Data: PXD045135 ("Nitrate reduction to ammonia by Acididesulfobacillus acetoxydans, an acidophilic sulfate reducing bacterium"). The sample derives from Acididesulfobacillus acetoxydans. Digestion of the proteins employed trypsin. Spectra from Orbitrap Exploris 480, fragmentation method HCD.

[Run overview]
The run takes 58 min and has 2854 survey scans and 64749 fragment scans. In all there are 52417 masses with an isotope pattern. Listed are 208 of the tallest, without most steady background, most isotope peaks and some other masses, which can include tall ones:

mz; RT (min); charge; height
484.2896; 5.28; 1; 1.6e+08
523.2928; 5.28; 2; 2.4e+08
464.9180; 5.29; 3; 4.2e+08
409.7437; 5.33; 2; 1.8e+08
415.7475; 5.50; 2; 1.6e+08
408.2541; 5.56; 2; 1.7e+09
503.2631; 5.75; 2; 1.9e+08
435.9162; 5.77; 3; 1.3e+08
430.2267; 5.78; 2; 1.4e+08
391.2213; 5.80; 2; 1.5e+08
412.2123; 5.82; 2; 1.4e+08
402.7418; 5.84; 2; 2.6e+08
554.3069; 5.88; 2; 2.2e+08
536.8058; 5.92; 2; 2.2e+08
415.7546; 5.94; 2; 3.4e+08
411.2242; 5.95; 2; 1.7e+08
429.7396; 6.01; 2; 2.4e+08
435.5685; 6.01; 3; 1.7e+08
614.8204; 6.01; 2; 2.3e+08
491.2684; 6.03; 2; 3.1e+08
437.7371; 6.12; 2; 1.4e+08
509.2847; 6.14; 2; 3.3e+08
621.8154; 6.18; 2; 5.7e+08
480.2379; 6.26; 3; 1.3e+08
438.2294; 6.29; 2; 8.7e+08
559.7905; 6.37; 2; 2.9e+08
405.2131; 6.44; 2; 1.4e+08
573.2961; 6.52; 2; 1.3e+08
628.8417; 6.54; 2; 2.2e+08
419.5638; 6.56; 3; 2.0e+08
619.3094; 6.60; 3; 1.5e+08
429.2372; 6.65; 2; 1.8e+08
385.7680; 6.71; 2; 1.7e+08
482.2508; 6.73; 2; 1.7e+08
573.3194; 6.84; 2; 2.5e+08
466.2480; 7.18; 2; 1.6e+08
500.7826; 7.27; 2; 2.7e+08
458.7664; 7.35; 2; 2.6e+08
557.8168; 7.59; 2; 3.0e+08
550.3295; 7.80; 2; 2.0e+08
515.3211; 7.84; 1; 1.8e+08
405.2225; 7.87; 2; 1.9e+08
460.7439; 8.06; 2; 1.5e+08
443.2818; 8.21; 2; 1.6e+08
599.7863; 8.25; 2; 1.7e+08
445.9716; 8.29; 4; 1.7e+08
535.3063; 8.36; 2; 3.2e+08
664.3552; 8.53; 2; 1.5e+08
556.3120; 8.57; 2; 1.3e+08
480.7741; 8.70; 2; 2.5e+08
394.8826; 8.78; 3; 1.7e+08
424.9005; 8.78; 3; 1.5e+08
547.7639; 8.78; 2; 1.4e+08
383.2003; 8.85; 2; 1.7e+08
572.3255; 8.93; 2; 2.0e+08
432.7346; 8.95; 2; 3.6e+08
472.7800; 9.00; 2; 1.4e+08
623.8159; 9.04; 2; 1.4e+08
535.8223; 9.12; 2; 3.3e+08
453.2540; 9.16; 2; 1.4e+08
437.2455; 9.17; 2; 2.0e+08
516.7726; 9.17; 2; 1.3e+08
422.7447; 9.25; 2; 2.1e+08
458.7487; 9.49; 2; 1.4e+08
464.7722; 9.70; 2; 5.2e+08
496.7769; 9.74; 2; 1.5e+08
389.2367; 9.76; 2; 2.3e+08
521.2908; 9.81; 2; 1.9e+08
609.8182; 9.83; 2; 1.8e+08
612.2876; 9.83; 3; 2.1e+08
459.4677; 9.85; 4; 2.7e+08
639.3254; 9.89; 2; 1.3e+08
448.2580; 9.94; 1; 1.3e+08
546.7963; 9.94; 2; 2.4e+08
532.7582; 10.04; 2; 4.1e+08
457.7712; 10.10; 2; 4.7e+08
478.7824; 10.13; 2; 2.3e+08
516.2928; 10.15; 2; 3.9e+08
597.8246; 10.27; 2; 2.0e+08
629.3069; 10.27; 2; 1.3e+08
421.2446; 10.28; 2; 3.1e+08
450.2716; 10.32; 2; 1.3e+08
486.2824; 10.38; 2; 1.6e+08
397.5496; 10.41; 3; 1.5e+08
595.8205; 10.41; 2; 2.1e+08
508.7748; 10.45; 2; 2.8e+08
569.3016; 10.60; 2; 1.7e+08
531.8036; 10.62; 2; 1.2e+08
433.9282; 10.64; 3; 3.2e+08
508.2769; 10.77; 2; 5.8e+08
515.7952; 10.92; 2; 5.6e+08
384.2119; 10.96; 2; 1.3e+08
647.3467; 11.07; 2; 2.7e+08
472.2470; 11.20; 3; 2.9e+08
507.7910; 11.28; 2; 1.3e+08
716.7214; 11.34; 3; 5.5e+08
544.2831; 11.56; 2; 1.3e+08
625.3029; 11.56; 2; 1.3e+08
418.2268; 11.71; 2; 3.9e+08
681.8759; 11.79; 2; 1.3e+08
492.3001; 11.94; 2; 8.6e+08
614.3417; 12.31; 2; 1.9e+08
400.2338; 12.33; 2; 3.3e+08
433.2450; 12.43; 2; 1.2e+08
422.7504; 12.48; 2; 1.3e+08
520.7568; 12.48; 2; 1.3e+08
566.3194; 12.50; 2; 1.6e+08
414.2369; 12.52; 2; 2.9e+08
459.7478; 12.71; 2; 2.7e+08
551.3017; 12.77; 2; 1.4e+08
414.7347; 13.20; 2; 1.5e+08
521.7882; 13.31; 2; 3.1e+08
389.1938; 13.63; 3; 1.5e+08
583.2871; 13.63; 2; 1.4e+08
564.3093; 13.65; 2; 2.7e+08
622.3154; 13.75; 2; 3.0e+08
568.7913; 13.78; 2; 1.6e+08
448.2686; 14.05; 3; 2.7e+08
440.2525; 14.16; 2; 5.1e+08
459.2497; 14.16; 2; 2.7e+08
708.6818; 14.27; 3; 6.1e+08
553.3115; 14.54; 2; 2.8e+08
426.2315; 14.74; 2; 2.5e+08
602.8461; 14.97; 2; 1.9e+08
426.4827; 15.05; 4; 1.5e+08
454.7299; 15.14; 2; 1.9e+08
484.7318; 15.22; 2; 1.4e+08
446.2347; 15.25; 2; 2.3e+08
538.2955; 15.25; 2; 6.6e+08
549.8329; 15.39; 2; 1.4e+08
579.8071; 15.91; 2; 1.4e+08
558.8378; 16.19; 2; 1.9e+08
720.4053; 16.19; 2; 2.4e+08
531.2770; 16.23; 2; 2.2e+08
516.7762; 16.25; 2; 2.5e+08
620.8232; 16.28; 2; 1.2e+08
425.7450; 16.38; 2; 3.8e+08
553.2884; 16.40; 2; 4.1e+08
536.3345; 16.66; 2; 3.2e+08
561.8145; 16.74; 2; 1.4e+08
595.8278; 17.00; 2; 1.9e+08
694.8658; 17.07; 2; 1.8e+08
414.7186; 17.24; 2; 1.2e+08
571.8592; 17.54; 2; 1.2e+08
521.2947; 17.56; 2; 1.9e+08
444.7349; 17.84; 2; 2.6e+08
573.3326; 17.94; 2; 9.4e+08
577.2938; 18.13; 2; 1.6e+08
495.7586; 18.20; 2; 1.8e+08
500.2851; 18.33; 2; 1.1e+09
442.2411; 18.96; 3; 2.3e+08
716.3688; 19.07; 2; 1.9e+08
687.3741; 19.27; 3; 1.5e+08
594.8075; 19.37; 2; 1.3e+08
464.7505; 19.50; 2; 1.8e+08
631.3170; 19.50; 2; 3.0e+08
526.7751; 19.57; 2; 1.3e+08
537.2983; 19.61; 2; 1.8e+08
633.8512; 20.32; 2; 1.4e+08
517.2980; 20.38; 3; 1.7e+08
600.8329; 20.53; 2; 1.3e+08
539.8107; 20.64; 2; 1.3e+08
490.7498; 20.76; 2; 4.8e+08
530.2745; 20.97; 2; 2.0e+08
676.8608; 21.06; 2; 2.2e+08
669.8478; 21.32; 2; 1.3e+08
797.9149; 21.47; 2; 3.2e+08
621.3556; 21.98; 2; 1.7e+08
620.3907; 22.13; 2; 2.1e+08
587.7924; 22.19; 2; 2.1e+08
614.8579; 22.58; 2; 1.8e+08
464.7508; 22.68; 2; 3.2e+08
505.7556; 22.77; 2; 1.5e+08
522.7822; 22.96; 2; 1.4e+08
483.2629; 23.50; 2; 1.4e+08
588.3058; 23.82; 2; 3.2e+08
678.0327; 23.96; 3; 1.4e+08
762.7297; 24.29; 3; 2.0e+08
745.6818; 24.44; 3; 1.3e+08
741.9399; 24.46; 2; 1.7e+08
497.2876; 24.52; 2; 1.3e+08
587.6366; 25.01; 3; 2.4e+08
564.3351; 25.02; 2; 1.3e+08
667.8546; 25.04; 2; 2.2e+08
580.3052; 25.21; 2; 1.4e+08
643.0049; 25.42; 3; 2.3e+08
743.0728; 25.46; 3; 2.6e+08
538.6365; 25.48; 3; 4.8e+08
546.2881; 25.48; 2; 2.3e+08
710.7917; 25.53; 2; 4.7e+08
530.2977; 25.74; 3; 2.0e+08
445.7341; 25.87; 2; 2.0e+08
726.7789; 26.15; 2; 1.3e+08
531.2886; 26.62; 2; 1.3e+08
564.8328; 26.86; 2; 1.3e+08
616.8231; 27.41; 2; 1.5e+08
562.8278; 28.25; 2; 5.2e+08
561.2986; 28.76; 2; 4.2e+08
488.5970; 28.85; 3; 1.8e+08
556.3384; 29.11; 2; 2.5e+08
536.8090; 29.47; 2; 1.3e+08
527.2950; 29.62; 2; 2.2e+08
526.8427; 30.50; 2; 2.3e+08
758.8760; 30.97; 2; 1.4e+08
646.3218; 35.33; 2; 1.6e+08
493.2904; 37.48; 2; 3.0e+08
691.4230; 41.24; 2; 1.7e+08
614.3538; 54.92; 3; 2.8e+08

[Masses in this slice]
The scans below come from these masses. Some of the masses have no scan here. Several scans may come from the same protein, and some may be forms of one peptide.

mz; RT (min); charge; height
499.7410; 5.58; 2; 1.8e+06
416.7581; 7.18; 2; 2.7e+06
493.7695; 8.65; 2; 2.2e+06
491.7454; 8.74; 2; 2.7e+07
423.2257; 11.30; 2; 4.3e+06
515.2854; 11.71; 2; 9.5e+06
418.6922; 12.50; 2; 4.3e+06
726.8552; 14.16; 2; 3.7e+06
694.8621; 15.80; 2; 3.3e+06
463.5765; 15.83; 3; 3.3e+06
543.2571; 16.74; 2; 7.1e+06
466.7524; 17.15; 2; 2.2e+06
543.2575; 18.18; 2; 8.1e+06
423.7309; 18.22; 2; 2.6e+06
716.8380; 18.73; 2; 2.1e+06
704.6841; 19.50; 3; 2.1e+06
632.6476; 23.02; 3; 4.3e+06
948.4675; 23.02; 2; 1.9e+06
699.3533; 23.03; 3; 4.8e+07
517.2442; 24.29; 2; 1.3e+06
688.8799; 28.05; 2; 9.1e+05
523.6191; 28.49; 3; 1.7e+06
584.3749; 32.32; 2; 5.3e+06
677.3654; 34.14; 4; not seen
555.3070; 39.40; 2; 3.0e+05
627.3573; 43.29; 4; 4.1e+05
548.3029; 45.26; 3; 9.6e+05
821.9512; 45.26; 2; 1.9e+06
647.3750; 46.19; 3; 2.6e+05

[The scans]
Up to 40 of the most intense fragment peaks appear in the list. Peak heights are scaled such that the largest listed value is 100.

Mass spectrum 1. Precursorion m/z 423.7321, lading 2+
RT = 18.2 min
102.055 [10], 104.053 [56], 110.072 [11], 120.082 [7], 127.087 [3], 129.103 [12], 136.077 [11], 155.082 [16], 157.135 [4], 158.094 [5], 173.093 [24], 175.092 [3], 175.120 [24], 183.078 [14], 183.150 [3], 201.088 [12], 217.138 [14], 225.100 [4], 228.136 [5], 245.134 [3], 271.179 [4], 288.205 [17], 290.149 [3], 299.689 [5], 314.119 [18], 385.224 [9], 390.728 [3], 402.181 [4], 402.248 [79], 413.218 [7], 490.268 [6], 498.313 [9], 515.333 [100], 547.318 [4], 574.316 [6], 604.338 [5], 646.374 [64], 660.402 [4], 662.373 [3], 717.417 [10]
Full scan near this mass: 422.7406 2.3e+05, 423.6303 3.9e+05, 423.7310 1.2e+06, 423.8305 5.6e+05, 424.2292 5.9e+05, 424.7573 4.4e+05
Ranking:
1) EAMLNLR (confidence 99%)
From: Antitoxin (DEACI_2872, A0A8S0W8Y7)
Peak assignments: 515.333 -> y4; 402.248 -> y3; 646.374 -> y5; 104.053 -> imm(M); 173.093 -> a2; 175.120 -> y1; 314.119 -> b3-H2O; 288.205 -> y2; 217.138 -> internal-ML-CO; 183.078 -> b2-H2O; 201.088 -> b2; 102.055 -> a1; 717.417 -> y6; 385.224 -> y3-NH3; 158.094 -> y1-NH3; 228.136 -> internal-LN; 271.179 -> y2-NH3; 245.134 -> internal-ML

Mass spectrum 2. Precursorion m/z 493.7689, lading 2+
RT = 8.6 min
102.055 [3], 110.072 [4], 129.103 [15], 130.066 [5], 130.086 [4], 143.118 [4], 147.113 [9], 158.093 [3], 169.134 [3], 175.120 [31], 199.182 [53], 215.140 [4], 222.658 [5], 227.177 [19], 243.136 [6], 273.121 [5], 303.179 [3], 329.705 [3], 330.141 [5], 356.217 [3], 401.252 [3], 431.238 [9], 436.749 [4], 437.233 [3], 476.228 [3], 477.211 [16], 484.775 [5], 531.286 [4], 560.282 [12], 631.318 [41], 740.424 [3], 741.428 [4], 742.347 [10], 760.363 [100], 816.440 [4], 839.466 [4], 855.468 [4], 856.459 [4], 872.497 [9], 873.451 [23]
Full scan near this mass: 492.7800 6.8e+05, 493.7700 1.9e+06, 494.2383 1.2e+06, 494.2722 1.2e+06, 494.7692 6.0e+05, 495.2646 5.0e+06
Ranking:
1) LLEAEQQR (confidence 99%)
From: Antitoxin (DEACI_2872, A0A8S0W8Y7)
Peak assignments: 760.363 -> y6; 199.182 -> a2; 631.318 -> y5; 175.120 -> y1; 873.451 -> y7; 227.177 -> b2; 560.282 -> y4; 742.347 -> y6-H2O; 431.238 -> y3; 243.136 -> internal-LE; 215.140 -> internal-LE-CO; 158.093 -> y1-NH3; 303.179 -> y2; 102.055 -> imm(E); 356.217 -> b3

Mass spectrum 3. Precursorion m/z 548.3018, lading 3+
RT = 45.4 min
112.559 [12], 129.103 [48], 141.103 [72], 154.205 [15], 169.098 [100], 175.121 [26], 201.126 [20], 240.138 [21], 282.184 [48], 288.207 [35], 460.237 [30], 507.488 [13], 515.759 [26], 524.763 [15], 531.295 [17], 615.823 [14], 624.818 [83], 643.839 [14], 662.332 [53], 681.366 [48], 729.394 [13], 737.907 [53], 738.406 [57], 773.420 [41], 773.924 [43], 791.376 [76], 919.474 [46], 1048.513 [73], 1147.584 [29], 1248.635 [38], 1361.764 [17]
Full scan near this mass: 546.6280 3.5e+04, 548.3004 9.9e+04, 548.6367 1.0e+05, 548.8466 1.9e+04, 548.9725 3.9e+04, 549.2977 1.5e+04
Ranking:
1) PALITVEKEMNELR (confidence 99%)
From: Electron transfer flavoprotein small subunit (DEACI_2541, A0A8S0WZA0)
Peak assignments: 169.098 -> b2; 624.818 -> y10++; 791.376 -> y6; 1048.513 -> y8; 141.103 -> a2; 738.406 -> y12++ M+1; 662.332 -> y5; 737.907 -> y12++; 282.184 -> b3; 681.366 -> y11++; 919.474 -> y7; 773.924 -> y13++ M+1; 773.420 -> y13++; 1248.635 -> y10; 288.207 -> y2; 460.237 -> y7++; 1147.584 -> y9; 175.121 -> y1; 515.759 -> y8-H2O++; 201.126 -> internal-TV; 531.295 -> y4; 524.763 -> y8++; 615.823 -> y10-H2O++; 729.394 -> y12-NH3++

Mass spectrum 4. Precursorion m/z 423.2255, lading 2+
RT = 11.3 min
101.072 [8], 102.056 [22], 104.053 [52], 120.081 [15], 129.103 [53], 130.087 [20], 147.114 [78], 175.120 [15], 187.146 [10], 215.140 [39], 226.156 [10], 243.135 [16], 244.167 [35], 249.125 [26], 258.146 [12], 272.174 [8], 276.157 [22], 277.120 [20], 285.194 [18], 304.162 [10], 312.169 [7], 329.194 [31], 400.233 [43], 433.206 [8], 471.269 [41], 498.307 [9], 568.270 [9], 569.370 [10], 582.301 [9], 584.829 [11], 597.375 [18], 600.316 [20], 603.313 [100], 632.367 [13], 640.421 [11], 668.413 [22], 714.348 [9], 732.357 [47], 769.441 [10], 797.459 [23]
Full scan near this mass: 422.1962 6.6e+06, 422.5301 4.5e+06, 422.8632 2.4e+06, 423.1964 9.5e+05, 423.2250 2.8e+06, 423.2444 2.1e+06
Ranking:
1) LEGLEER (confidence 99%)
From: PUA domain protein (DEACI_1932, A0A8S0W341)
Peak assignments: 603.313 -> y5; 732.357 -> y6; 215.140 -> a2; 102.056 -> imm(E); 243.135 -> b2; 175.120 -> y1; 304.162 -> y2; 714.348 -> y6-H2O; 433.206 -> y3
Probable second peptide in the scan: VLREVAEAAGPR, charge 3, m/z 423.24; its peaks: 272.174 -> y2; 329.194 -> y3; 400.233 -> y4; 471.269 -> y5; 498.307 -> b4; 597.375 -> b5; 600.316 -> y6; 668.413 -> b6; 797.459 -> b7

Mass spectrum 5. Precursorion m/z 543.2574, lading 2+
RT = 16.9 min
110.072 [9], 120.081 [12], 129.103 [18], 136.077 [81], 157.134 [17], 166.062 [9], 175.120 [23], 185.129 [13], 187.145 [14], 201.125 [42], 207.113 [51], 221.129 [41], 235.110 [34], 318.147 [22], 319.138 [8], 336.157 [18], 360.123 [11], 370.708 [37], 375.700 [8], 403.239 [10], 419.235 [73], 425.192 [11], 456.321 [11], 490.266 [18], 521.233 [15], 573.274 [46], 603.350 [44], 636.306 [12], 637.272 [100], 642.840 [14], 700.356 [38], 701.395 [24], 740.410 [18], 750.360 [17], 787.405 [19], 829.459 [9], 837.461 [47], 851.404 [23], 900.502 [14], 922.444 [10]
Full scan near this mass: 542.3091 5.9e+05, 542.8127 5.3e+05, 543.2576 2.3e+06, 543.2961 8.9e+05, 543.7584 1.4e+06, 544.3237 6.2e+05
Ranking:
1) YATLPDMM[+15.9949]K (confidence 50%)
2) YATLPDM[+15.9949]MK (confidence 45%)
From: Electron transfer flavoprotein small subunit (DEACI_2541, A0A8S0WZA0)
Peak assignments (first sequence): 637.272 -> y5; 136.077 -> imm(Y); 207.113 -> a2; 573.274 -> y5-CH4SO; 235.110 -> b2; 851.404 -> y7; 318.147 -> b3-H2O; 787.405 -> y7-CH4SO; 129.103 -> y1-H2O; 336.157 -> b3; 750.360 -> y6; 425.192 -> y3; 922.444 -> y8; 319.138 -> y5++

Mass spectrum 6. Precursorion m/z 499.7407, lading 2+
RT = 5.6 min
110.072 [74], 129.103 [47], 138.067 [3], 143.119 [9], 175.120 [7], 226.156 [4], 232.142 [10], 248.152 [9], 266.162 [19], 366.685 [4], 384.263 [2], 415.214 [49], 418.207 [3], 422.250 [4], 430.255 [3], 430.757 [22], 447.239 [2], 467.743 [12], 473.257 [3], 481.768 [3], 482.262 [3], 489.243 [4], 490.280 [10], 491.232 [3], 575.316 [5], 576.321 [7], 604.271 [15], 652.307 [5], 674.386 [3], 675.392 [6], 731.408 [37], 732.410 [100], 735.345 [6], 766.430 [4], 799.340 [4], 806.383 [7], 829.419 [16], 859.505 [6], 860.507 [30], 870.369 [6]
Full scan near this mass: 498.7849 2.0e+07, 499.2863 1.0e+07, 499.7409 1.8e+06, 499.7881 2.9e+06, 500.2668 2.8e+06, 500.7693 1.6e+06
Ranking:
1) KAM[+15.9949]SFGADR (confidence 90%)
From: Electron transfer flavoprotein small subunit (DEACI_2541, A0A8S0WZA0)
Peak assignments: 467.743 -> parent-CH4SO++; 806.383 -> y8-CH4SO; 175.120 -> y1; 735.345 -> y7-CH4SO; 870.369 -> y8; 652.307 -> y6; 799.340 -> y7; 418.207 -> y4; 491.232 -> parent-NH3++
Probable second peptide in the scan: HKGVTLEGR, charge 2, m/z 498.78; its peaks: 232.142 -> y2; 266.162 -> b2; 422.250 -> b4; 575.316 -> y5; 674.386 -> y6; 731.408 -> y7; 859.505 -> y8

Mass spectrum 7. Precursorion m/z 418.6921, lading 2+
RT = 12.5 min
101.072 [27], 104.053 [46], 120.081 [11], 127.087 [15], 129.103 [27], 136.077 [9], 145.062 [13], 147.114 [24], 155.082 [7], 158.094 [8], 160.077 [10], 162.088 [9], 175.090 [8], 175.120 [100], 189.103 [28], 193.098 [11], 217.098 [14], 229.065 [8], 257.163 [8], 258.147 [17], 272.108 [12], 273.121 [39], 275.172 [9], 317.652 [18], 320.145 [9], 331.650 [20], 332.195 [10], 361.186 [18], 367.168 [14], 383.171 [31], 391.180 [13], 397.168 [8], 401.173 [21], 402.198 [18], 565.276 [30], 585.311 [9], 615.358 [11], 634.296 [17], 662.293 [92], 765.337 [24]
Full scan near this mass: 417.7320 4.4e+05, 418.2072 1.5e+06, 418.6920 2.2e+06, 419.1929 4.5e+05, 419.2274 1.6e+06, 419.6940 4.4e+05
Ranking:
1) AMS[-18.0106]FGADR (confidence 90%)
From: Electron transfer flavoprotein small subunit (DEACI_2541, A0A8S0WZA0)
Peak assignments: 175.120 -> y1; 104.053 -> imm(M); 273.121 -> y2-NH3; 383.171 -> y7++; 565.276 -> y5; 189.103 -> internal-S[-18.0106]F-CO; 765.337 -> y7; 317.652 -> y6++; 361.186 -> y3; 634.296 -> y6; 217.098 -> internal-S[-18.0106]F; 272.108 -> b3; 120.081 -> imm(F); 158.094 -> y1-NH3; 175.090 -> a2

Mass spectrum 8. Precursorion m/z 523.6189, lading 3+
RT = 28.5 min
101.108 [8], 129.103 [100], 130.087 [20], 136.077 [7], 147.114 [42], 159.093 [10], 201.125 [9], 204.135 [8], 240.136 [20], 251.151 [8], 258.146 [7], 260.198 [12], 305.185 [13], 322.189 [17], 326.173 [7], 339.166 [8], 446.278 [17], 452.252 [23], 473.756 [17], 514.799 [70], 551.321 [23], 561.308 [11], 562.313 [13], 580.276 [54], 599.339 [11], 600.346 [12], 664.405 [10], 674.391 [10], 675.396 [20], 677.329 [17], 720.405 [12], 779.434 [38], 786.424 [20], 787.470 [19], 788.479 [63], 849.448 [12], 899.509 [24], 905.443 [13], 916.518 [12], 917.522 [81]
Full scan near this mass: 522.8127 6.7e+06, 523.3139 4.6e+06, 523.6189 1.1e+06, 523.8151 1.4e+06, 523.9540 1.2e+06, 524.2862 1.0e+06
Ranking:
1) IHAEEPIDIVFTGK (confidence 99%)
From: Electron transfer flavoprotein small subunit (DEACI_2541, A0A8S0WZA0)
Peak assignments: 129.103 -> y1-H2O; 580.276 -> b5; 147.114 -> y1; 779.434 -> y7; 452.252 -> y4; 551.321 -> y5; 130.087 -> y1-NH3; 322.189 -> b3; 677.329 -> b6; 305.185 -> y3; 905.443 -> b8; 664.405 -> y6; 339.166 -> b6++; 204.135 -> y2; 251.151 -> b2; 101.108 -> imm(K); 326.173 -> internal-PID
Probable second peptide in the scan: KELIDWLK, charge 2, m/z 522.81; its peaks: 258.146 -> b2; 260.198 -> y2; 446.278 -> y3; 561.308 -> y4; 599.339 -> b5; 674.391 -> y5; 787.470 -> y6; 916.518 -> y7

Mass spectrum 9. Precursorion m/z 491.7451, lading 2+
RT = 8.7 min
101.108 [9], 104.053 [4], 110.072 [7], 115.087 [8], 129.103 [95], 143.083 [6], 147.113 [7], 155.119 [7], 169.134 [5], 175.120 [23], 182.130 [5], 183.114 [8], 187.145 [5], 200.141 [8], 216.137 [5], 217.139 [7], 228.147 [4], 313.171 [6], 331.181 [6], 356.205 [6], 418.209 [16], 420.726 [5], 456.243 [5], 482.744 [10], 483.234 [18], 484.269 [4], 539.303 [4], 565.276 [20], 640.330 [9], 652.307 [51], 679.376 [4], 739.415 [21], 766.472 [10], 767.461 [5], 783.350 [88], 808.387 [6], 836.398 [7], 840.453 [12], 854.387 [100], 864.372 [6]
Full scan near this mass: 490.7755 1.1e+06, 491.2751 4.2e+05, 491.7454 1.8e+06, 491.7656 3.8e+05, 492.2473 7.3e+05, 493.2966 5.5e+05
Relative to scan 6, the neutral mass is about 15.99 Da lighter. The peaks in common include that scan's y1 and y6. Shifted by that mass: scan 6's y7 to 783.350, y8 to 854.387.
Ranking:
1) KAMSFGADR (confidence 99%)
From: Electron transfer flavoprotein small subunit (DEACI_2541, A0A8S0WZA0)
Peak assignments: 854.387 -> y8; 783.350 -> y7; 652.307 -> y6; 175.120 -> y1; 483.234 -> parent-NH3++; 482.744 -> parent-H2O++; 101.108 -> a1; 200.141 -> b2; 183.114 -> b2-NH3; 313.171 -> b3-H2O; 331.181 -> b3; 182.130 -> b2-H2O; 104.053 -> imm(M)

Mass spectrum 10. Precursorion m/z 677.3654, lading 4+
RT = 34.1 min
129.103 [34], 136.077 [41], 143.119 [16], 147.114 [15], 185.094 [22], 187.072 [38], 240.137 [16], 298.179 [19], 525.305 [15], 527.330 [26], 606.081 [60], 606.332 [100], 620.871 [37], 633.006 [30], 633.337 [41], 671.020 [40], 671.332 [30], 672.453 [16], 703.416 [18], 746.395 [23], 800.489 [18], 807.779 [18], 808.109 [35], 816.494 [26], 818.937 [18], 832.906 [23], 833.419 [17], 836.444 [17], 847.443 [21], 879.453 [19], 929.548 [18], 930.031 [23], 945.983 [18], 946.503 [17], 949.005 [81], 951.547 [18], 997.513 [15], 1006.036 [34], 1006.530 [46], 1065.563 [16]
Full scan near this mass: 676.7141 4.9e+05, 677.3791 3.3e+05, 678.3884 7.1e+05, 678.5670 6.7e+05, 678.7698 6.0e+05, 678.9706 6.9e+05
Ranking:
1) EGVPSIINPYDAHALEEAIRLRDK (confidence 90%)
From: Electron transfer flavoprotein small subunit (DEACI_2541, A0A8S0WZA0)
Peak assignments: 606.332 -> y21++++ M+1; 949.005 -> y16++; 606.081 -> y21++++; 1006.530 -> y17++ M+1; 633.337 -> y16+++ M+1; 136.077 -> imm(Y); 671.020 -> y17+++; 187.072 -> b2; 808.109 -> y21+++ M+1; 129.103 -> y1-H2O; 1006.036 -> y17++; 633.006 -> y16+++; 298.179 -> internal-PSI; 807.779 -> y21+++; 147.114 -> y1; 997.513 -> y17-NH3++; 525.305 -> internal-PSIIN

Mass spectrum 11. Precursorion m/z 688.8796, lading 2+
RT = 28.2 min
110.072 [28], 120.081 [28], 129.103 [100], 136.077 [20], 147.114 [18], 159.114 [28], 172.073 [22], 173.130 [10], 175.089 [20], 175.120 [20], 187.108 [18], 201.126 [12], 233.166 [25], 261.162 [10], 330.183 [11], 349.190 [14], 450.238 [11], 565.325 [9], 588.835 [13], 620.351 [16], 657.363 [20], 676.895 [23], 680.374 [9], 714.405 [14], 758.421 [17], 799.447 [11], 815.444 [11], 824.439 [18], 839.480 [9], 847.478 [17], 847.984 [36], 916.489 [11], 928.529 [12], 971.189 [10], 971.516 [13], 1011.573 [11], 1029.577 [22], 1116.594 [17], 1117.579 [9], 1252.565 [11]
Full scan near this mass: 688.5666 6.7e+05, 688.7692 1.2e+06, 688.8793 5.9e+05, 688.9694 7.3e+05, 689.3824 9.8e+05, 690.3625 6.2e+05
Ranking:
1) FLSLVQDAAVDAK (confidence 90%)
From: PUA domain protein (DEACI_1932, A0A8S0W341)
Peak assignments: 129.103 -> y1-H2O; 120.081 -> imm(F); 233.166 -> a2; 1029.577 -> y10; 147.114 -> y1; 1116.594 -> y11; 201.126 -> y2-NH3; 1011.573 -> y10-H2O; 916.489 -> y9; 450.238 -> y9-NH3++; 330.183 -> b3-H2O; 261.162 -> b2; 680.374 -> parent-NH3++

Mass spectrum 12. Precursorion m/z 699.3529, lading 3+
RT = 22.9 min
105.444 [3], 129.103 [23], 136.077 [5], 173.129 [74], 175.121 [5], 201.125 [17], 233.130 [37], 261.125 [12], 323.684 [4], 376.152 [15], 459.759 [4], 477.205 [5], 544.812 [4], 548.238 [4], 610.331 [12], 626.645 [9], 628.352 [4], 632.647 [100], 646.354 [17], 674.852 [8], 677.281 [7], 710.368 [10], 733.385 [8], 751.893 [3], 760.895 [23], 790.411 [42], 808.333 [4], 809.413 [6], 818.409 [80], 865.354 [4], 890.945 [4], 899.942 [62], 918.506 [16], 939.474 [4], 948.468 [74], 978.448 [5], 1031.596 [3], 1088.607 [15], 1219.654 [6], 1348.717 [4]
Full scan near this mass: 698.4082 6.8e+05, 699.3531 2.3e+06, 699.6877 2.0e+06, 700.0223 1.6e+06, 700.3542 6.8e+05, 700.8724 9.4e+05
Ranking:
1) SLPYDTAEMGLKGSPTSVSR (confidence 99%)
From: Electron transfer flavoprotein small subunit (DEACI_2541, A0A8S0WZA0)
Peak assignments: 632.647 -> y18+++; 818.409 -> y16++; 173.129 -> a2; 948.468 -> y18++; 899.942 -> y17++; 790.411 -> y8; 233.130 -> internal-PY-CO; 760.895 -> y15++; 201.125 -> b2; 646.354 -> y6; 918.506 -> y9; 376.152 -> internal-PYD; 1088.607 -> y11; 610.331 -> y12++; 261.125 -> internal-PY; 710.368 -> y14++; 733.385 -> y7; 674.852 -> y13++; 677.281 -> internal-PYDTAE; 1219.654 -> y12; 136.077 -> imm(Y); 175.121 -> y1; 477.205 -> internal-PYDT; 459.759 -> y9++; 544.812 -> y11++; 548.238 -> internal-PYDTA; 323.684 -> y6++; 1031.596 -> y10; 751.893 -> y15-H2O++

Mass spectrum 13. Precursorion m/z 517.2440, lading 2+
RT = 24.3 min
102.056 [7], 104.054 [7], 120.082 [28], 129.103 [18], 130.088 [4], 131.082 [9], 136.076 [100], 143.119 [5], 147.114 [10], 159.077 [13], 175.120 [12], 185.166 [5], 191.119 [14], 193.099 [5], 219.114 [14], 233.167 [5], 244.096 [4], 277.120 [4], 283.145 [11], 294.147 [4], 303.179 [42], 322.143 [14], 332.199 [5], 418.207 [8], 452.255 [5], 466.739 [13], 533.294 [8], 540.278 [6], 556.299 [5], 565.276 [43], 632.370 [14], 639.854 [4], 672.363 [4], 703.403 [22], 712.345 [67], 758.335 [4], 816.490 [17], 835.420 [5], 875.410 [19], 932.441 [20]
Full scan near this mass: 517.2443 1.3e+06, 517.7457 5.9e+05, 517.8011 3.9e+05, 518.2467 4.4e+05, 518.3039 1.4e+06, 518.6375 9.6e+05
Ranking:
1) TGYFFDQR (confidence 99%)
From: PUA domain protein (DEACI_1932, A0A8S0W341)
Peak assignments: 136.076 -> imm(Y); 712.345 -> y5; 565.276 -> y4; 303.179 -> y2; 120.082 -> imm(F); 932.441 -> y7; 875.410 -> y6; 322.143 -> b3; 159.077 -> b2; 175.120 -> y1; 283.145 -> y4++; 131.082 -> a2; 418.207 -> y3; 244.096 -> internal-DQ; 294.147 -> a3
Probable second peptide in the scan: AFLAVSGIEK, charge 2, m/z 517.80; its peaks: 147.114 -> y1; 219.114 -> b2; 332.199 -> b3; 533.294 -> y5; 632.370 -> y6; 703.403 -> y7; 816.490 -> y8

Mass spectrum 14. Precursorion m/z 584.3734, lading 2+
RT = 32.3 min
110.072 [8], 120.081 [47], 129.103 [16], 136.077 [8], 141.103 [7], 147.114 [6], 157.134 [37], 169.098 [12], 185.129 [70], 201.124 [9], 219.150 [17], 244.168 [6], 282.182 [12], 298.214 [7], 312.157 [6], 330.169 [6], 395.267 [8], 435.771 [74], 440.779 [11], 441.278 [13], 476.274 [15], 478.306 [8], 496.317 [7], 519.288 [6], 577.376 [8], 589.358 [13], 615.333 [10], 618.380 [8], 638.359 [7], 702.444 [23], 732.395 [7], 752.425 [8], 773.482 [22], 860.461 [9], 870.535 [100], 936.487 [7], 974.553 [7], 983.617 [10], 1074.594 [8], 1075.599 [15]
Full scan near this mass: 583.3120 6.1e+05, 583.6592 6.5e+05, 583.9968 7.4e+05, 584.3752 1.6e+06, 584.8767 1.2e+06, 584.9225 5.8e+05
Ranking:
1) ALLPALITVEK (confidence 99%)
From: Electron transfer flavoprotein small subunit (DEACI_2541, A0A8S0WZA0)
Peak assignments: 870.535 -> y8; 435.771 -> y8++; 185.129 -> b2; 157.134 -> a2; 702.444 -> y6; 773.482 -> y7; 129.103 -> y1-H2O; 476.274 -> y4; 589.358 -> y5; 282.182 -> internal-LPA; 169.098 -> internal-PA; 983.617 -> y9; 201.124 -> internal-TV; 395.267 -> b4; 298.214 -> b3; 496.317 -> internal-PALIT; 141.103 -> internal-PA-CO; 312.157 -> internal-TVE-H2O; 147.114 -> y1; 330.169 -> internal-TVE

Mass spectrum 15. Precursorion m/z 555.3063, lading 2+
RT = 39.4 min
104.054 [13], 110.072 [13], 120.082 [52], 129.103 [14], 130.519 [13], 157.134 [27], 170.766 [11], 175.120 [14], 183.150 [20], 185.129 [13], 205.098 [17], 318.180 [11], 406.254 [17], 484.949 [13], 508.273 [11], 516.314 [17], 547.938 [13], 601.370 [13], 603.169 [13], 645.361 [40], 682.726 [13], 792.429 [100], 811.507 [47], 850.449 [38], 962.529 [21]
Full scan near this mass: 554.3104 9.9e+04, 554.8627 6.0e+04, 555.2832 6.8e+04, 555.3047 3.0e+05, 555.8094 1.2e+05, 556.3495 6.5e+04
Ranking:
1) FGIFEVLER (confidence 99%)
From: PUA domain protein (DEACI_1932, A0A8S0W341)
Peak assignments: 792.429 -> y6; 120.082 -> imm(F); 645.361 -> y5; 962.529 -> y8; 205.098 -> b2; 516.314 -> y4; 175.120 -> y1; 318.180 -> b3

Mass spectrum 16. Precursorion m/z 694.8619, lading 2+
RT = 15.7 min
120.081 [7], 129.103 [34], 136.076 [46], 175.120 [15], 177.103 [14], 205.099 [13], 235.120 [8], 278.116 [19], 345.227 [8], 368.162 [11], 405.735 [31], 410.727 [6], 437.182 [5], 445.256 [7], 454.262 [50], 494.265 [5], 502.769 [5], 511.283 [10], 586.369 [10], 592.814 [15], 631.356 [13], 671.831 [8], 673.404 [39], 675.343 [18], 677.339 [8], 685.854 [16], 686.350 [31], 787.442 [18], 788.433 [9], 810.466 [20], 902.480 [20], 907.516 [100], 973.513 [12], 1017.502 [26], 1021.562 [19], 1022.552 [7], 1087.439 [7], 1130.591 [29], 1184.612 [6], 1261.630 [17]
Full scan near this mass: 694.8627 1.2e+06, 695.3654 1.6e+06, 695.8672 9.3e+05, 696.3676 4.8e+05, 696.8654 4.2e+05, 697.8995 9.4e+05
Ranking:
1) GFYNPHSQIAVR (confidence 99%)
From: PUA domain protein (DEACI_1932, A0A8S0W341)
Peak assignments: 907.516 -> y8; 454.262 -> y8++; 136.076 -> imm(Y); 673.404 -> y6; 405.735 -> y7++; 686.350 -> parent-NH3++; 810.466 -> y7; 1021.562 -> y9; 278.116 -> internal-YN; 685.854 -> parent-H2O++; 175.120 -> y1; 592.814 -> y10++; 177.103 -> a2; 205.099 -> b2; 368.162 -> b3; 511.283 -> y9++; 586.369 -> y5; 345.227 -> y3; 235.120 -> internal-PH; 120.081 -> imm(F); 445.256 -> y8-H2O++; 1184.612 -> y10; 502.769 -> y9-NH3++
Probable second peptide in the scan: KMIDDGVATNLGR, charge 2, m/z 695.37; its peaks: 631.356 -> y6; 787.442 -> y8; 902.480 -> y9; 1017.502 -> y10; 1130.591 -> y11; 1261.630 -> y12

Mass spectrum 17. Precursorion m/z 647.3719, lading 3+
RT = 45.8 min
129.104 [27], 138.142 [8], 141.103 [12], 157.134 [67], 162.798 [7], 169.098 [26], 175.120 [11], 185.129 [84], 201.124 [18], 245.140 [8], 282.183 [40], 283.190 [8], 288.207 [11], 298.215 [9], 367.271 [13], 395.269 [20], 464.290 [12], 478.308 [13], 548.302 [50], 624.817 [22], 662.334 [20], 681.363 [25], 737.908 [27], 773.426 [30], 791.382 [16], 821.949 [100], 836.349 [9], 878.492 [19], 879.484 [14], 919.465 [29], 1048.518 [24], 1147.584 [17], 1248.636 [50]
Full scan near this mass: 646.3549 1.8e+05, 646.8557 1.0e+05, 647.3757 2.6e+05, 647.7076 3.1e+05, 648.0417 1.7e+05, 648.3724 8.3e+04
Against scan 3, the neutral mass is about 297.21 Da heavier. Shared peaks include that scan's y7, y8, y9, y10, y10++, y11++, y12++ and y13++.
Ranking:
1) ALLPALITVEKEMNELR (confidence 99%)
From: Electron transfer flavoprotein small subunit (DEACI_2541, A0A8S0WZA0)
Peak assignments: 821.949 -> y14++; 185.129 -> b2; 157.134 -> a2; 1248.636 -> y10; 548.302 -> y14+++; 282.183 -> internal-LPA; 773.426 -> y13++; 919.465 -> y7; 737.908 -> y12++; 169.098 -> internal-PA; 681.363 -> y11++; 1048.518 -> y8; 624.817 -> y10++; 395.269 -> b4; 662.334 -> y5; 878.492 -> y15++; 201.124 -> internal-TV; 1147.584 -> y9; 791.382 -> y6; 367.271 -> a4; 141.103 -> internal-PA-CO; 288.207 -> y2; 175.120 -> y1; 298.215 -> b3

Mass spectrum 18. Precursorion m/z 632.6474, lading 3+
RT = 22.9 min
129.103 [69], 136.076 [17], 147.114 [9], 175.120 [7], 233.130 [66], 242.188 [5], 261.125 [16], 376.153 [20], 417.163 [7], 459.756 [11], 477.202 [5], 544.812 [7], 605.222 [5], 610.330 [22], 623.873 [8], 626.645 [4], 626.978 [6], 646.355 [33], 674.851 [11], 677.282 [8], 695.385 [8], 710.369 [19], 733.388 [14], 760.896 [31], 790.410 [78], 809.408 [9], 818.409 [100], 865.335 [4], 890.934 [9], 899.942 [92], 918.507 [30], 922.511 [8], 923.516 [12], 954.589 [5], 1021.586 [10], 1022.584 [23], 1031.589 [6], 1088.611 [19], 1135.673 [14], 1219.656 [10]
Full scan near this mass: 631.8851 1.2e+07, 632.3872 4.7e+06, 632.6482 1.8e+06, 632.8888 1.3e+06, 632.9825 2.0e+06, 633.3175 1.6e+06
Compared with scan 12, this peptide measures about 200.12 Da lighter. The two peak together, so the shorter may have broken off the longer in the ion source. Recurring here: that scan's y11++, y12, y12++, y13++, y14++, y15++, y16++ and y17++.
Ranking:
1) PYDTAEMGLKGSPTSVSR (confidence 99%)
From: Electron transfer flavoprotein small subunit (DEACI_2541, A0A8S0WZA0)
Peak assignments: 818.409 -> y16++; 899.942 -> y17++; 790.410 -> y8; 233.130 -> a2; 646.355 -> y6; 760.896 -> y15++; 918.507 -> y9; 610.330 -> y12++; 376.153 -> b3; 1088.611 -> y11; 710.369 -> y14++; 136.076 -> imm(Y); 261.125 -> b2; 733.388 -> y7; 459.756 -> y9++; 674.851 -> y13++; 1219.656 -> y12; 809.408 -> y16-H2O++; 890.934 -> y17-H2O++; 677.282 -> b6; 417.163 -> internal-DTAE; 544.812 -> y11++; 175.120 -> y1; 626.978 -> parent-NH3+++; 1031.589 -> y10; 242.188 -> internal-LK; 477.202 -> b4; 626.645 -> parent-H2O+++

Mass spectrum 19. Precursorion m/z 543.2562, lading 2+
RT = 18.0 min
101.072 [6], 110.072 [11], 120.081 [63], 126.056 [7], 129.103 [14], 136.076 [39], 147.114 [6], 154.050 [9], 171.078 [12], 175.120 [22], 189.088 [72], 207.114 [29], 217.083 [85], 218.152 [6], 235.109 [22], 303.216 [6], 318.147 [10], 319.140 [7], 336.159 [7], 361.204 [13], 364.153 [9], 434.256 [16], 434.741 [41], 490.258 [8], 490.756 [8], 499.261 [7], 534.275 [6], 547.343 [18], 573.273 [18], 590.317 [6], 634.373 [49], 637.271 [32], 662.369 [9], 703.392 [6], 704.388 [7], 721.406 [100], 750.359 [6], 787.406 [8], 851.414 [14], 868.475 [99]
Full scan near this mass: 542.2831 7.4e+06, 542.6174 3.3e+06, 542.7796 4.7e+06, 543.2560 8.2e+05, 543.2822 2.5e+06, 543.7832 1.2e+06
Ranking:
1) YATLPDM[+15.9949]MK (confidence 50%)
2) YATLPDMM[+15.9949]K (confidence 50%)
From: Electron transfer flavoprotein small subunit (DEACI_2541, A0A8S0WZA0)
Peak assignments (first sequence): 136.076 -> imm(Y); 637.271 -> y5; 207.114 -> a2; 235.109 -> b2; 573.273 -> y5-CH4SO; 129.103 -> y1-H2O; 851.414 -> y7; 318.147 -> b3-H2O; 787.406 -> y7-CH4SO; 336.159 -> b3; 319.140 -> y5++; 147.114 -> y1; 750.359 -> y6

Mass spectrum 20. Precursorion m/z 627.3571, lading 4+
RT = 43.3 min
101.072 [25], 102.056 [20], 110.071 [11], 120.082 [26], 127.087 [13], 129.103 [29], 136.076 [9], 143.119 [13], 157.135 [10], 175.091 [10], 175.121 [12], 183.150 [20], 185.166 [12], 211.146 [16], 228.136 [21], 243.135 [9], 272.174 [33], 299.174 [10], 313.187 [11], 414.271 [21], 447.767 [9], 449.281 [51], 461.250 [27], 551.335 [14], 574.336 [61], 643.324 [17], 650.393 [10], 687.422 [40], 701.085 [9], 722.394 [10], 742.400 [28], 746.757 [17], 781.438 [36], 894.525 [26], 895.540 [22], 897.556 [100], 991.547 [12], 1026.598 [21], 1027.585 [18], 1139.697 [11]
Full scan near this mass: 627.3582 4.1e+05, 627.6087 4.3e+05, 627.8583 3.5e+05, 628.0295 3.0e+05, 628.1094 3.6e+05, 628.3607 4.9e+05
Ranking:
1) GAVANLVEKVFQENIIMVHPAVK (confidence 90%)
From: Electron transfer flavoprotein small subunit (DEACI_2541, A0A8S0WZA0)
Peak assignments: 781.438 -> y7; 129.103 -> y1-H2O; 894.525 -> y8; 120.082 -> imm(F); 101.072 -> a2; 228.136 -> b3; 414.271 -> y4; 102.056 -> imm(E); 551.335 -> y5; 110.071 -> imm(H); 299.174 -> b4; 650.393 -> y6; 447.767 -> y8++
Probable second peptide in the scan: AMQAGLAVLEPLILQTGR, charge 3, m/z 627.70; its peaks: 175.121 -> y1; 461.250 -> y4; 574.336 -> y5; 643.324 -> b7; 897.556 -> y8; 1026.598 -> y9

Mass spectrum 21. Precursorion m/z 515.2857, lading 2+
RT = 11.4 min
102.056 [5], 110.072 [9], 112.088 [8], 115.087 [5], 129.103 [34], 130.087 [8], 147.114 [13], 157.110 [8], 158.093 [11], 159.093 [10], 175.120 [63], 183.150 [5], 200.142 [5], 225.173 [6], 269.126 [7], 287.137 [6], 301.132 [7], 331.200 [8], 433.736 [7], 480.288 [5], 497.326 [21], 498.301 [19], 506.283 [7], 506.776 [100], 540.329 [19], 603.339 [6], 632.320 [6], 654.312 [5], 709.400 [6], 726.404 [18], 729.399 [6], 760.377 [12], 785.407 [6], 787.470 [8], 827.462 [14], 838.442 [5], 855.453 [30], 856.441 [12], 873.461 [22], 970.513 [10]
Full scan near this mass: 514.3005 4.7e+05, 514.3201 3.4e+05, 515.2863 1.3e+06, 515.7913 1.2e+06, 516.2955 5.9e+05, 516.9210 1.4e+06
Ranking:
1) RIQAAWER (confidence 99%)
From: PUA domain protein (DEACI_1932, A0A8S0W341)
Peak assignments: 506.776 -> parent-NH3++; 175.120 -> y1; 855.453 -> b7; 873.461 -> y7; 540.329 -> b5; 726.404 -> b6; 827.462 -> a7; 856.441 -> y7-NH3; 760.377 -> y6; 158.093 -> y1-NH3; 159.093 -> imm(W); 112.088 -> imm(R-NH3); 157.110 -> y1-H2O; 506.283 -> parent-H2O++; 632.320 -> y5; 287.137 -> y2-NH3; 102.056 -> imm(E)

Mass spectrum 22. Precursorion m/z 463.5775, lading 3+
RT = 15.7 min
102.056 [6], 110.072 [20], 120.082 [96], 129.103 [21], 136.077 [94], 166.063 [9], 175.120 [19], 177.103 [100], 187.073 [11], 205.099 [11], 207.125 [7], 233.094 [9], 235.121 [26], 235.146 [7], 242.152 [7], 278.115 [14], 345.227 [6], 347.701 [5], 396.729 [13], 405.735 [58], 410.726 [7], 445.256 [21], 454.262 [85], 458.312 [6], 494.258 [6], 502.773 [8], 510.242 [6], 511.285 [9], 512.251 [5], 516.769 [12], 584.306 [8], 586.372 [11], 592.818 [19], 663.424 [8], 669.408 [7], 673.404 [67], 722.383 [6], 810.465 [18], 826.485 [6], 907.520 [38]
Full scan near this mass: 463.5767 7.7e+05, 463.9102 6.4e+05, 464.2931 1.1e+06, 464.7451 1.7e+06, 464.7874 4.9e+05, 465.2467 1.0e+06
The same neutral mass as scan 16, at another charge and at about the same time. Shared peaks include that scan's y5, y6, y7, y7++, y8, y8++, y9++ and y10++.
Ranking:
1) GFYNPHSQIAVR (confidence 99%)
From: PUA domain protein (DEACI_1932, A0A8S0W341)
Peak assignments: 177.103 -> a2; 120.082 -> imm(F); 136.077 -> imm(Y); 454.262 -> y8++; 673.404 -> y6; 405.735 -> y7++; 907.520 -> y8; 235.121 -> internal-PH; 445.256 -> y8-H2O++; 110.072 -> imm(H); 175.120 -> y1; 592.818 -> y10++; 810.465 -> y7; 278.115 -> internal-YN; 396.729 -> y7-H2O++; 205.099 -> b2; 586.372 -> y5; 511.285 -> y9++; 584.306 -> y10-NH3++; 502.773 -> y9-NH3++; 207.125 -> internal-PH-CO; 242.152 -> internal-QI; 345.227 -> y3; 458.312 -> y4

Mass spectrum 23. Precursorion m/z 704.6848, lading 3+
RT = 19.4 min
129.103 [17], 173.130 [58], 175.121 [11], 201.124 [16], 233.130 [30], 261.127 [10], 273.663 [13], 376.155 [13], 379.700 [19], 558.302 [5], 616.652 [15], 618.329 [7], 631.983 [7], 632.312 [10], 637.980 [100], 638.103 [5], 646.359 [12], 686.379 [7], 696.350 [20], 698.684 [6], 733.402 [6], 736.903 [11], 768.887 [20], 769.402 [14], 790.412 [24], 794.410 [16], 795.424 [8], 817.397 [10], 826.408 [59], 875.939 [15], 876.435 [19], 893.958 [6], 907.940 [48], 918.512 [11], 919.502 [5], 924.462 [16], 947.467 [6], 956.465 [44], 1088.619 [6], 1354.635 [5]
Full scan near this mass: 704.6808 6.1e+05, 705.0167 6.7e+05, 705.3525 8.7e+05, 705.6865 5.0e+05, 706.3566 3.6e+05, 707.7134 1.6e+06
Against scan 12, the neutral mass is about 16.00 Da heavier. The peaks in common include scan 12's b2, y1, y6, y7, y8, y9 and y11. Shifted by that mass, divided by the ion's charge: scan 12's y12++ to 618.329, y15++ to 768.887, y16++ to 826.408, y17++ to 907.940, y18++ to 956.465.
Ranking:
1) SLPYDTAEM[+15.9949]GLKGSPTSVSR (confidence 99%)
From: Electron transfer flavoprotein small subunit (DEACI_2541, A0A8S0WZA0)
Peak assignments: 637.980 -> y18+++; 826.408 -> y16++; 173.130 -> a2; 907.940 -> y17++; 956.465 -> y18++; 233.130 -> internal-PY-CO; 790.412 -> y8; 768.887 -> y15++; 876.435 -> b17++; 924.462 -> y18-CH4SO++; 201.124 -> b2; 794.410 -> y16-CH4SO++; 875.939 -> y17-CH4SO++; 376.155 -> internal-PYD; 646.359 -> y6; 918.512 -> y9; 175.121 -> y1; 261.127 -> internal-PY; 817.397 -> y16-H2O++; 618.329 -> y12++; 698.684 -> parent-H2O+++; 1088.619 -> y11; 947.467 -> y18-H2O++; 733.402 -> y7

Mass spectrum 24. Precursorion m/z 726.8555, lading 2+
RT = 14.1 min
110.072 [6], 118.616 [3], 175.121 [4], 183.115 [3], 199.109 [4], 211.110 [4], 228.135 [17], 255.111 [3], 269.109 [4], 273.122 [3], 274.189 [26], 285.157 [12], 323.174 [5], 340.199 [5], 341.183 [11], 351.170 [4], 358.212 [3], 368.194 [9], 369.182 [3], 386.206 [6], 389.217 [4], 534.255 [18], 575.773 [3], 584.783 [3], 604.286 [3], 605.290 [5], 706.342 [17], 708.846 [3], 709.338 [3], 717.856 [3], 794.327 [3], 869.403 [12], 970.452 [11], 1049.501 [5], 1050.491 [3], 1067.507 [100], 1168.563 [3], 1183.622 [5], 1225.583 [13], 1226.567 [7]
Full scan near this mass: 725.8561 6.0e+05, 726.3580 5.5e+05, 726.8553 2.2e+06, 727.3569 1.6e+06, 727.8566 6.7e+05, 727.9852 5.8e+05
Ranking:
1) LNGTPTYTTDDVR (confidence 99%)
From: Antitoxin (DEACI_2872, A0A8S0W8Y7)
Peak assignments: 1067.507 -> y9; 274.189 -> y2; 534.255 -> y9++; 228.135 -> b2; 706.342 -> y6; 1225.583 -> y11; 285.157 -> b3; 869.403 -> y7; 970.452 -> y8; 368.194 -> b4-H2O; 386.206 -> b4; 1049.501 -> y9-H2O; 605.290 -> y5; 175.121 -> y1; 199.109 -> internal-TP; 211.110 -> b2-NH3; 389.217 -> y3; 717.856 -> parent-H2O++; 1050.491 -> y9-NH3; 369.182 -> b4-NH3; 273.122 -> internal-NGT; 1168.563 -> y10; 255.111 -> internal-NGT-H2O; 604.286 -> y11-H2O++; 575.773 -> y10-H2O++; 358.212 -> a4; 584.783 -> y10++

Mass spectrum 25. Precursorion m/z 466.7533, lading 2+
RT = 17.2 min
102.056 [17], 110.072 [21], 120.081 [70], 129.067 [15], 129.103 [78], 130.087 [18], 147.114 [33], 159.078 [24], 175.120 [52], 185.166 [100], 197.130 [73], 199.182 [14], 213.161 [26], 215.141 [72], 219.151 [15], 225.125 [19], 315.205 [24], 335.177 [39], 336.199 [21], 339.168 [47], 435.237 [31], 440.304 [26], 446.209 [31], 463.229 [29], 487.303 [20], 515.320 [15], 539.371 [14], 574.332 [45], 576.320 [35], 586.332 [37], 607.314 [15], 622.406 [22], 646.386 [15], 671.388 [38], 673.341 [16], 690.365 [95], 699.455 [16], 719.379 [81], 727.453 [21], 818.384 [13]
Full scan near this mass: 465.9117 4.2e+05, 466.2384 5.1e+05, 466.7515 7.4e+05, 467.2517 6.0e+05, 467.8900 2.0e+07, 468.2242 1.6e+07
Ranking:
1) EINLQGMK (confidence 90%)
From: PUA domain protein (DEACI_1932, A0A8S0W341)
Peak assignments: 690.365 -> y6; 129.103 -> y1-H2O; 215.141 -> a2; 339.168 -> b3-H2O; 335.177 -> y3; 576.320 -> y5; 147.114 -> y1; 446.209 -> y4-NH3; 225.125 -> b2-H2O; 130.087 -> y1-NH3; 102.056 -> a1; 673.341 -> y6-NH3

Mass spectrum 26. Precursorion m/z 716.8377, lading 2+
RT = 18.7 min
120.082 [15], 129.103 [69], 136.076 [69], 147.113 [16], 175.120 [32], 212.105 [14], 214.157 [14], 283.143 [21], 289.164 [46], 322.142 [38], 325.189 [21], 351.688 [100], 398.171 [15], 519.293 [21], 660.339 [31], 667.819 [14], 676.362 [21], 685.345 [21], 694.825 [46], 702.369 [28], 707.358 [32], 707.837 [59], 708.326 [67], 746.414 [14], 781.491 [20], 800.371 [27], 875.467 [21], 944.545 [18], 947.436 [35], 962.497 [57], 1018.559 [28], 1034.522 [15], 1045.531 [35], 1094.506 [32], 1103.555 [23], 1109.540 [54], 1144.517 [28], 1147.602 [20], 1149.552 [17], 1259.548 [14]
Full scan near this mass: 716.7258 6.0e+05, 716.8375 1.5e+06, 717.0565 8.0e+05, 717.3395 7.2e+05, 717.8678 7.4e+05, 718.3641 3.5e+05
Against scan 13, this peptide measures about 399.19 Da heavier. The peaks in common include scan 13's b3 and y1. Moved by the same mass: that scan's y2 to 702.369 (y5 here).
Ranking:
1) TGYFFDQRENR (confidence 90%)
From: PUA domain protein (DEACI_1932, A0A8S0W341)
Peak assignments: 351.688 -> y5++; 136.076 -> imm(Y); 708.326 -> parent-NH3++; 707.837 -> parent-H2O++; 289.164 -> y2; 322.142 -> b3; 947.436 -> y7-NH3; 175.120 -> y1; 1094.506 -> y8-NH3; 1144.517 -> b9; 702.369 -> y5; 800.371 -> y6-NH3; 685.345 -> y5-NH3; 120.082 -> imm(F)
Probable second peptide in the scan: NPIM[+15.9949]SENISGLSR, charge 2, m/z 717.36; its peaks: 212.105 -> b2; 325.189 -> b3; 519.293 -> y5; 875.467 -> y8; 962.497 -> y9; 1109.540 -> y10

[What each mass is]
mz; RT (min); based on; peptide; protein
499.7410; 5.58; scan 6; KAM[+15.9949]SFGADR; Electron transfer flavoprotein small subunit (A0A8S0WZA0)
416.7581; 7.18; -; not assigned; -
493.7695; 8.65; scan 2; LLEAEQQR; Antitoxin (A0A8S0W8Y7)
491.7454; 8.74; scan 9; KAMSFGADR; Electron transfer flavoprotein small subunit (A0A8S0WZA0)
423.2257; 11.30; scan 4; LEGLEER; PUA domain protein (A0A8S0W341)
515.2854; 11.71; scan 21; RIQAAWER; PUA domain protein (A0A8S0W341)
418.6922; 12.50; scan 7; AMS[-18.0106]FGADR; Electron transfer flavoprotein small subunit (A0A8S0WZA0)
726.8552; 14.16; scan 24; LNGTPTYTTDDVR; Antitoxin (A0A8S0W8Y7)
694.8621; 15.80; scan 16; GFYNPHSQIAVR; PUA domain protein (A0A8S0W341)
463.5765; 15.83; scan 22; GFYNPHSQIAVR; PUA domain protein (A0A8S0W341)
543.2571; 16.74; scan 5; YATLPDMM[+15.9949]K (site uncertain); Electron transfer flavoprotein small subunit (A0A8S0WZA0)
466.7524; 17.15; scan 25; EINLQGMK; PUA domain protein (A0A8S0W341)
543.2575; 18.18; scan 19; YATLPDM[+15.9949]MK (site uncertain); Electron transfer flavoprotein small subunit (A0A8S0WZA0)
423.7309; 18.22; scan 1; EAMLNLR; Antitoxin (A0A8S0W8Y7)
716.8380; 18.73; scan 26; TGYFFDQRENR; PUA domain protein (A0A8S0W341)
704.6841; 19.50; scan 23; SLPYDTAEM[+15.9949]GLKGSPTSVSR; Electron transfer flavoprotein small subunit (A0A8S0WZA0)
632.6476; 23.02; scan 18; PYDTAEMGLKGSPTSVSR; Electron transfer flavoprotein small subunit (A0A8S0WZA0)
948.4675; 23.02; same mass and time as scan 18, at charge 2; PYDTAEMGLKGSPTSVSR; Electron transfer flavoprotein small subunit (A0A8S0WZA0)
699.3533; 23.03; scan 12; SLPYDTAEMGLKGSPTSVSR; Electron transfer flavoprotein small subunit (A0A8S0WZA0)
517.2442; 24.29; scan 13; TGYFFDQR; PUA domain protein (A0A8S0W341)
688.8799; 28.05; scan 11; FLSLVQDAAVDAK; PUA domain protein (A0A8S0W341)
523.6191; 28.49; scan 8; IHAEEPIDIVFTGK; Electron transfer flavoprotein small subunit (A0A8S0WZA0)
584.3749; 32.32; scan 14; ALLPALITVEK; Electron transfer flavoprotein small subunit (A0A8S0WZA0)
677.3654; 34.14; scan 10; EGVPSIINPYDAHALEEAIRLRDK; Electron transfer flavoprotein small subunit (A0A8S0WZA0)
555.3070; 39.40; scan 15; FGIFEVLER; PUA domain protein (A0A8S0W341)
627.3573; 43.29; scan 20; GAVANLVEKVFQENIIMVHPAVK; Electron transfer flavoprotein small subunit (A0A8S0WZA0)
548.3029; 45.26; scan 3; PALITVEKEMNELR; Electron transfer flavoprotein small subunit (A0A8S0WZA0)
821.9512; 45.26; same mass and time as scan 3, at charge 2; PALITVEKEMNELR; Electron transfer flavoprotein small subunit (A0A8S0WZA0)
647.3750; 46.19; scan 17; ALLPALITVEKEMNELR; Electron transfer flavoprotein small subunit (A0A8S0WZA0)

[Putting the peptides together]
- Scans 1, 2 and 24: 3 peptides of Antitoxin (DEACI_2872, A0A8S0W8Y7). These scans cover residues 49-55 and 58-78 of its 89 residues.
- Scans 3, 5, 6, 7, 8, 9, 10, 12, 14, 17, 18, 19, 20 and 23: 11 peptides of Electron transfer flavoprotein small subunit (DEACI_2541, A0A8S0WZA0). These scans cover residues 28-51, 72-80, 108-121, 173-198, 211-230 and 251-273 of its 277 residues.
- Scans 4, 11, 13, 15, 16, 21, 22, 25 and 26: 8 peptides of PUA domain protein (DEACI_1932, A0A8S0W341). These scans cover residues 53-64, 82-89, 162-168, 199-209, 346-353, 375-387 and 416-424 of its 425 residues.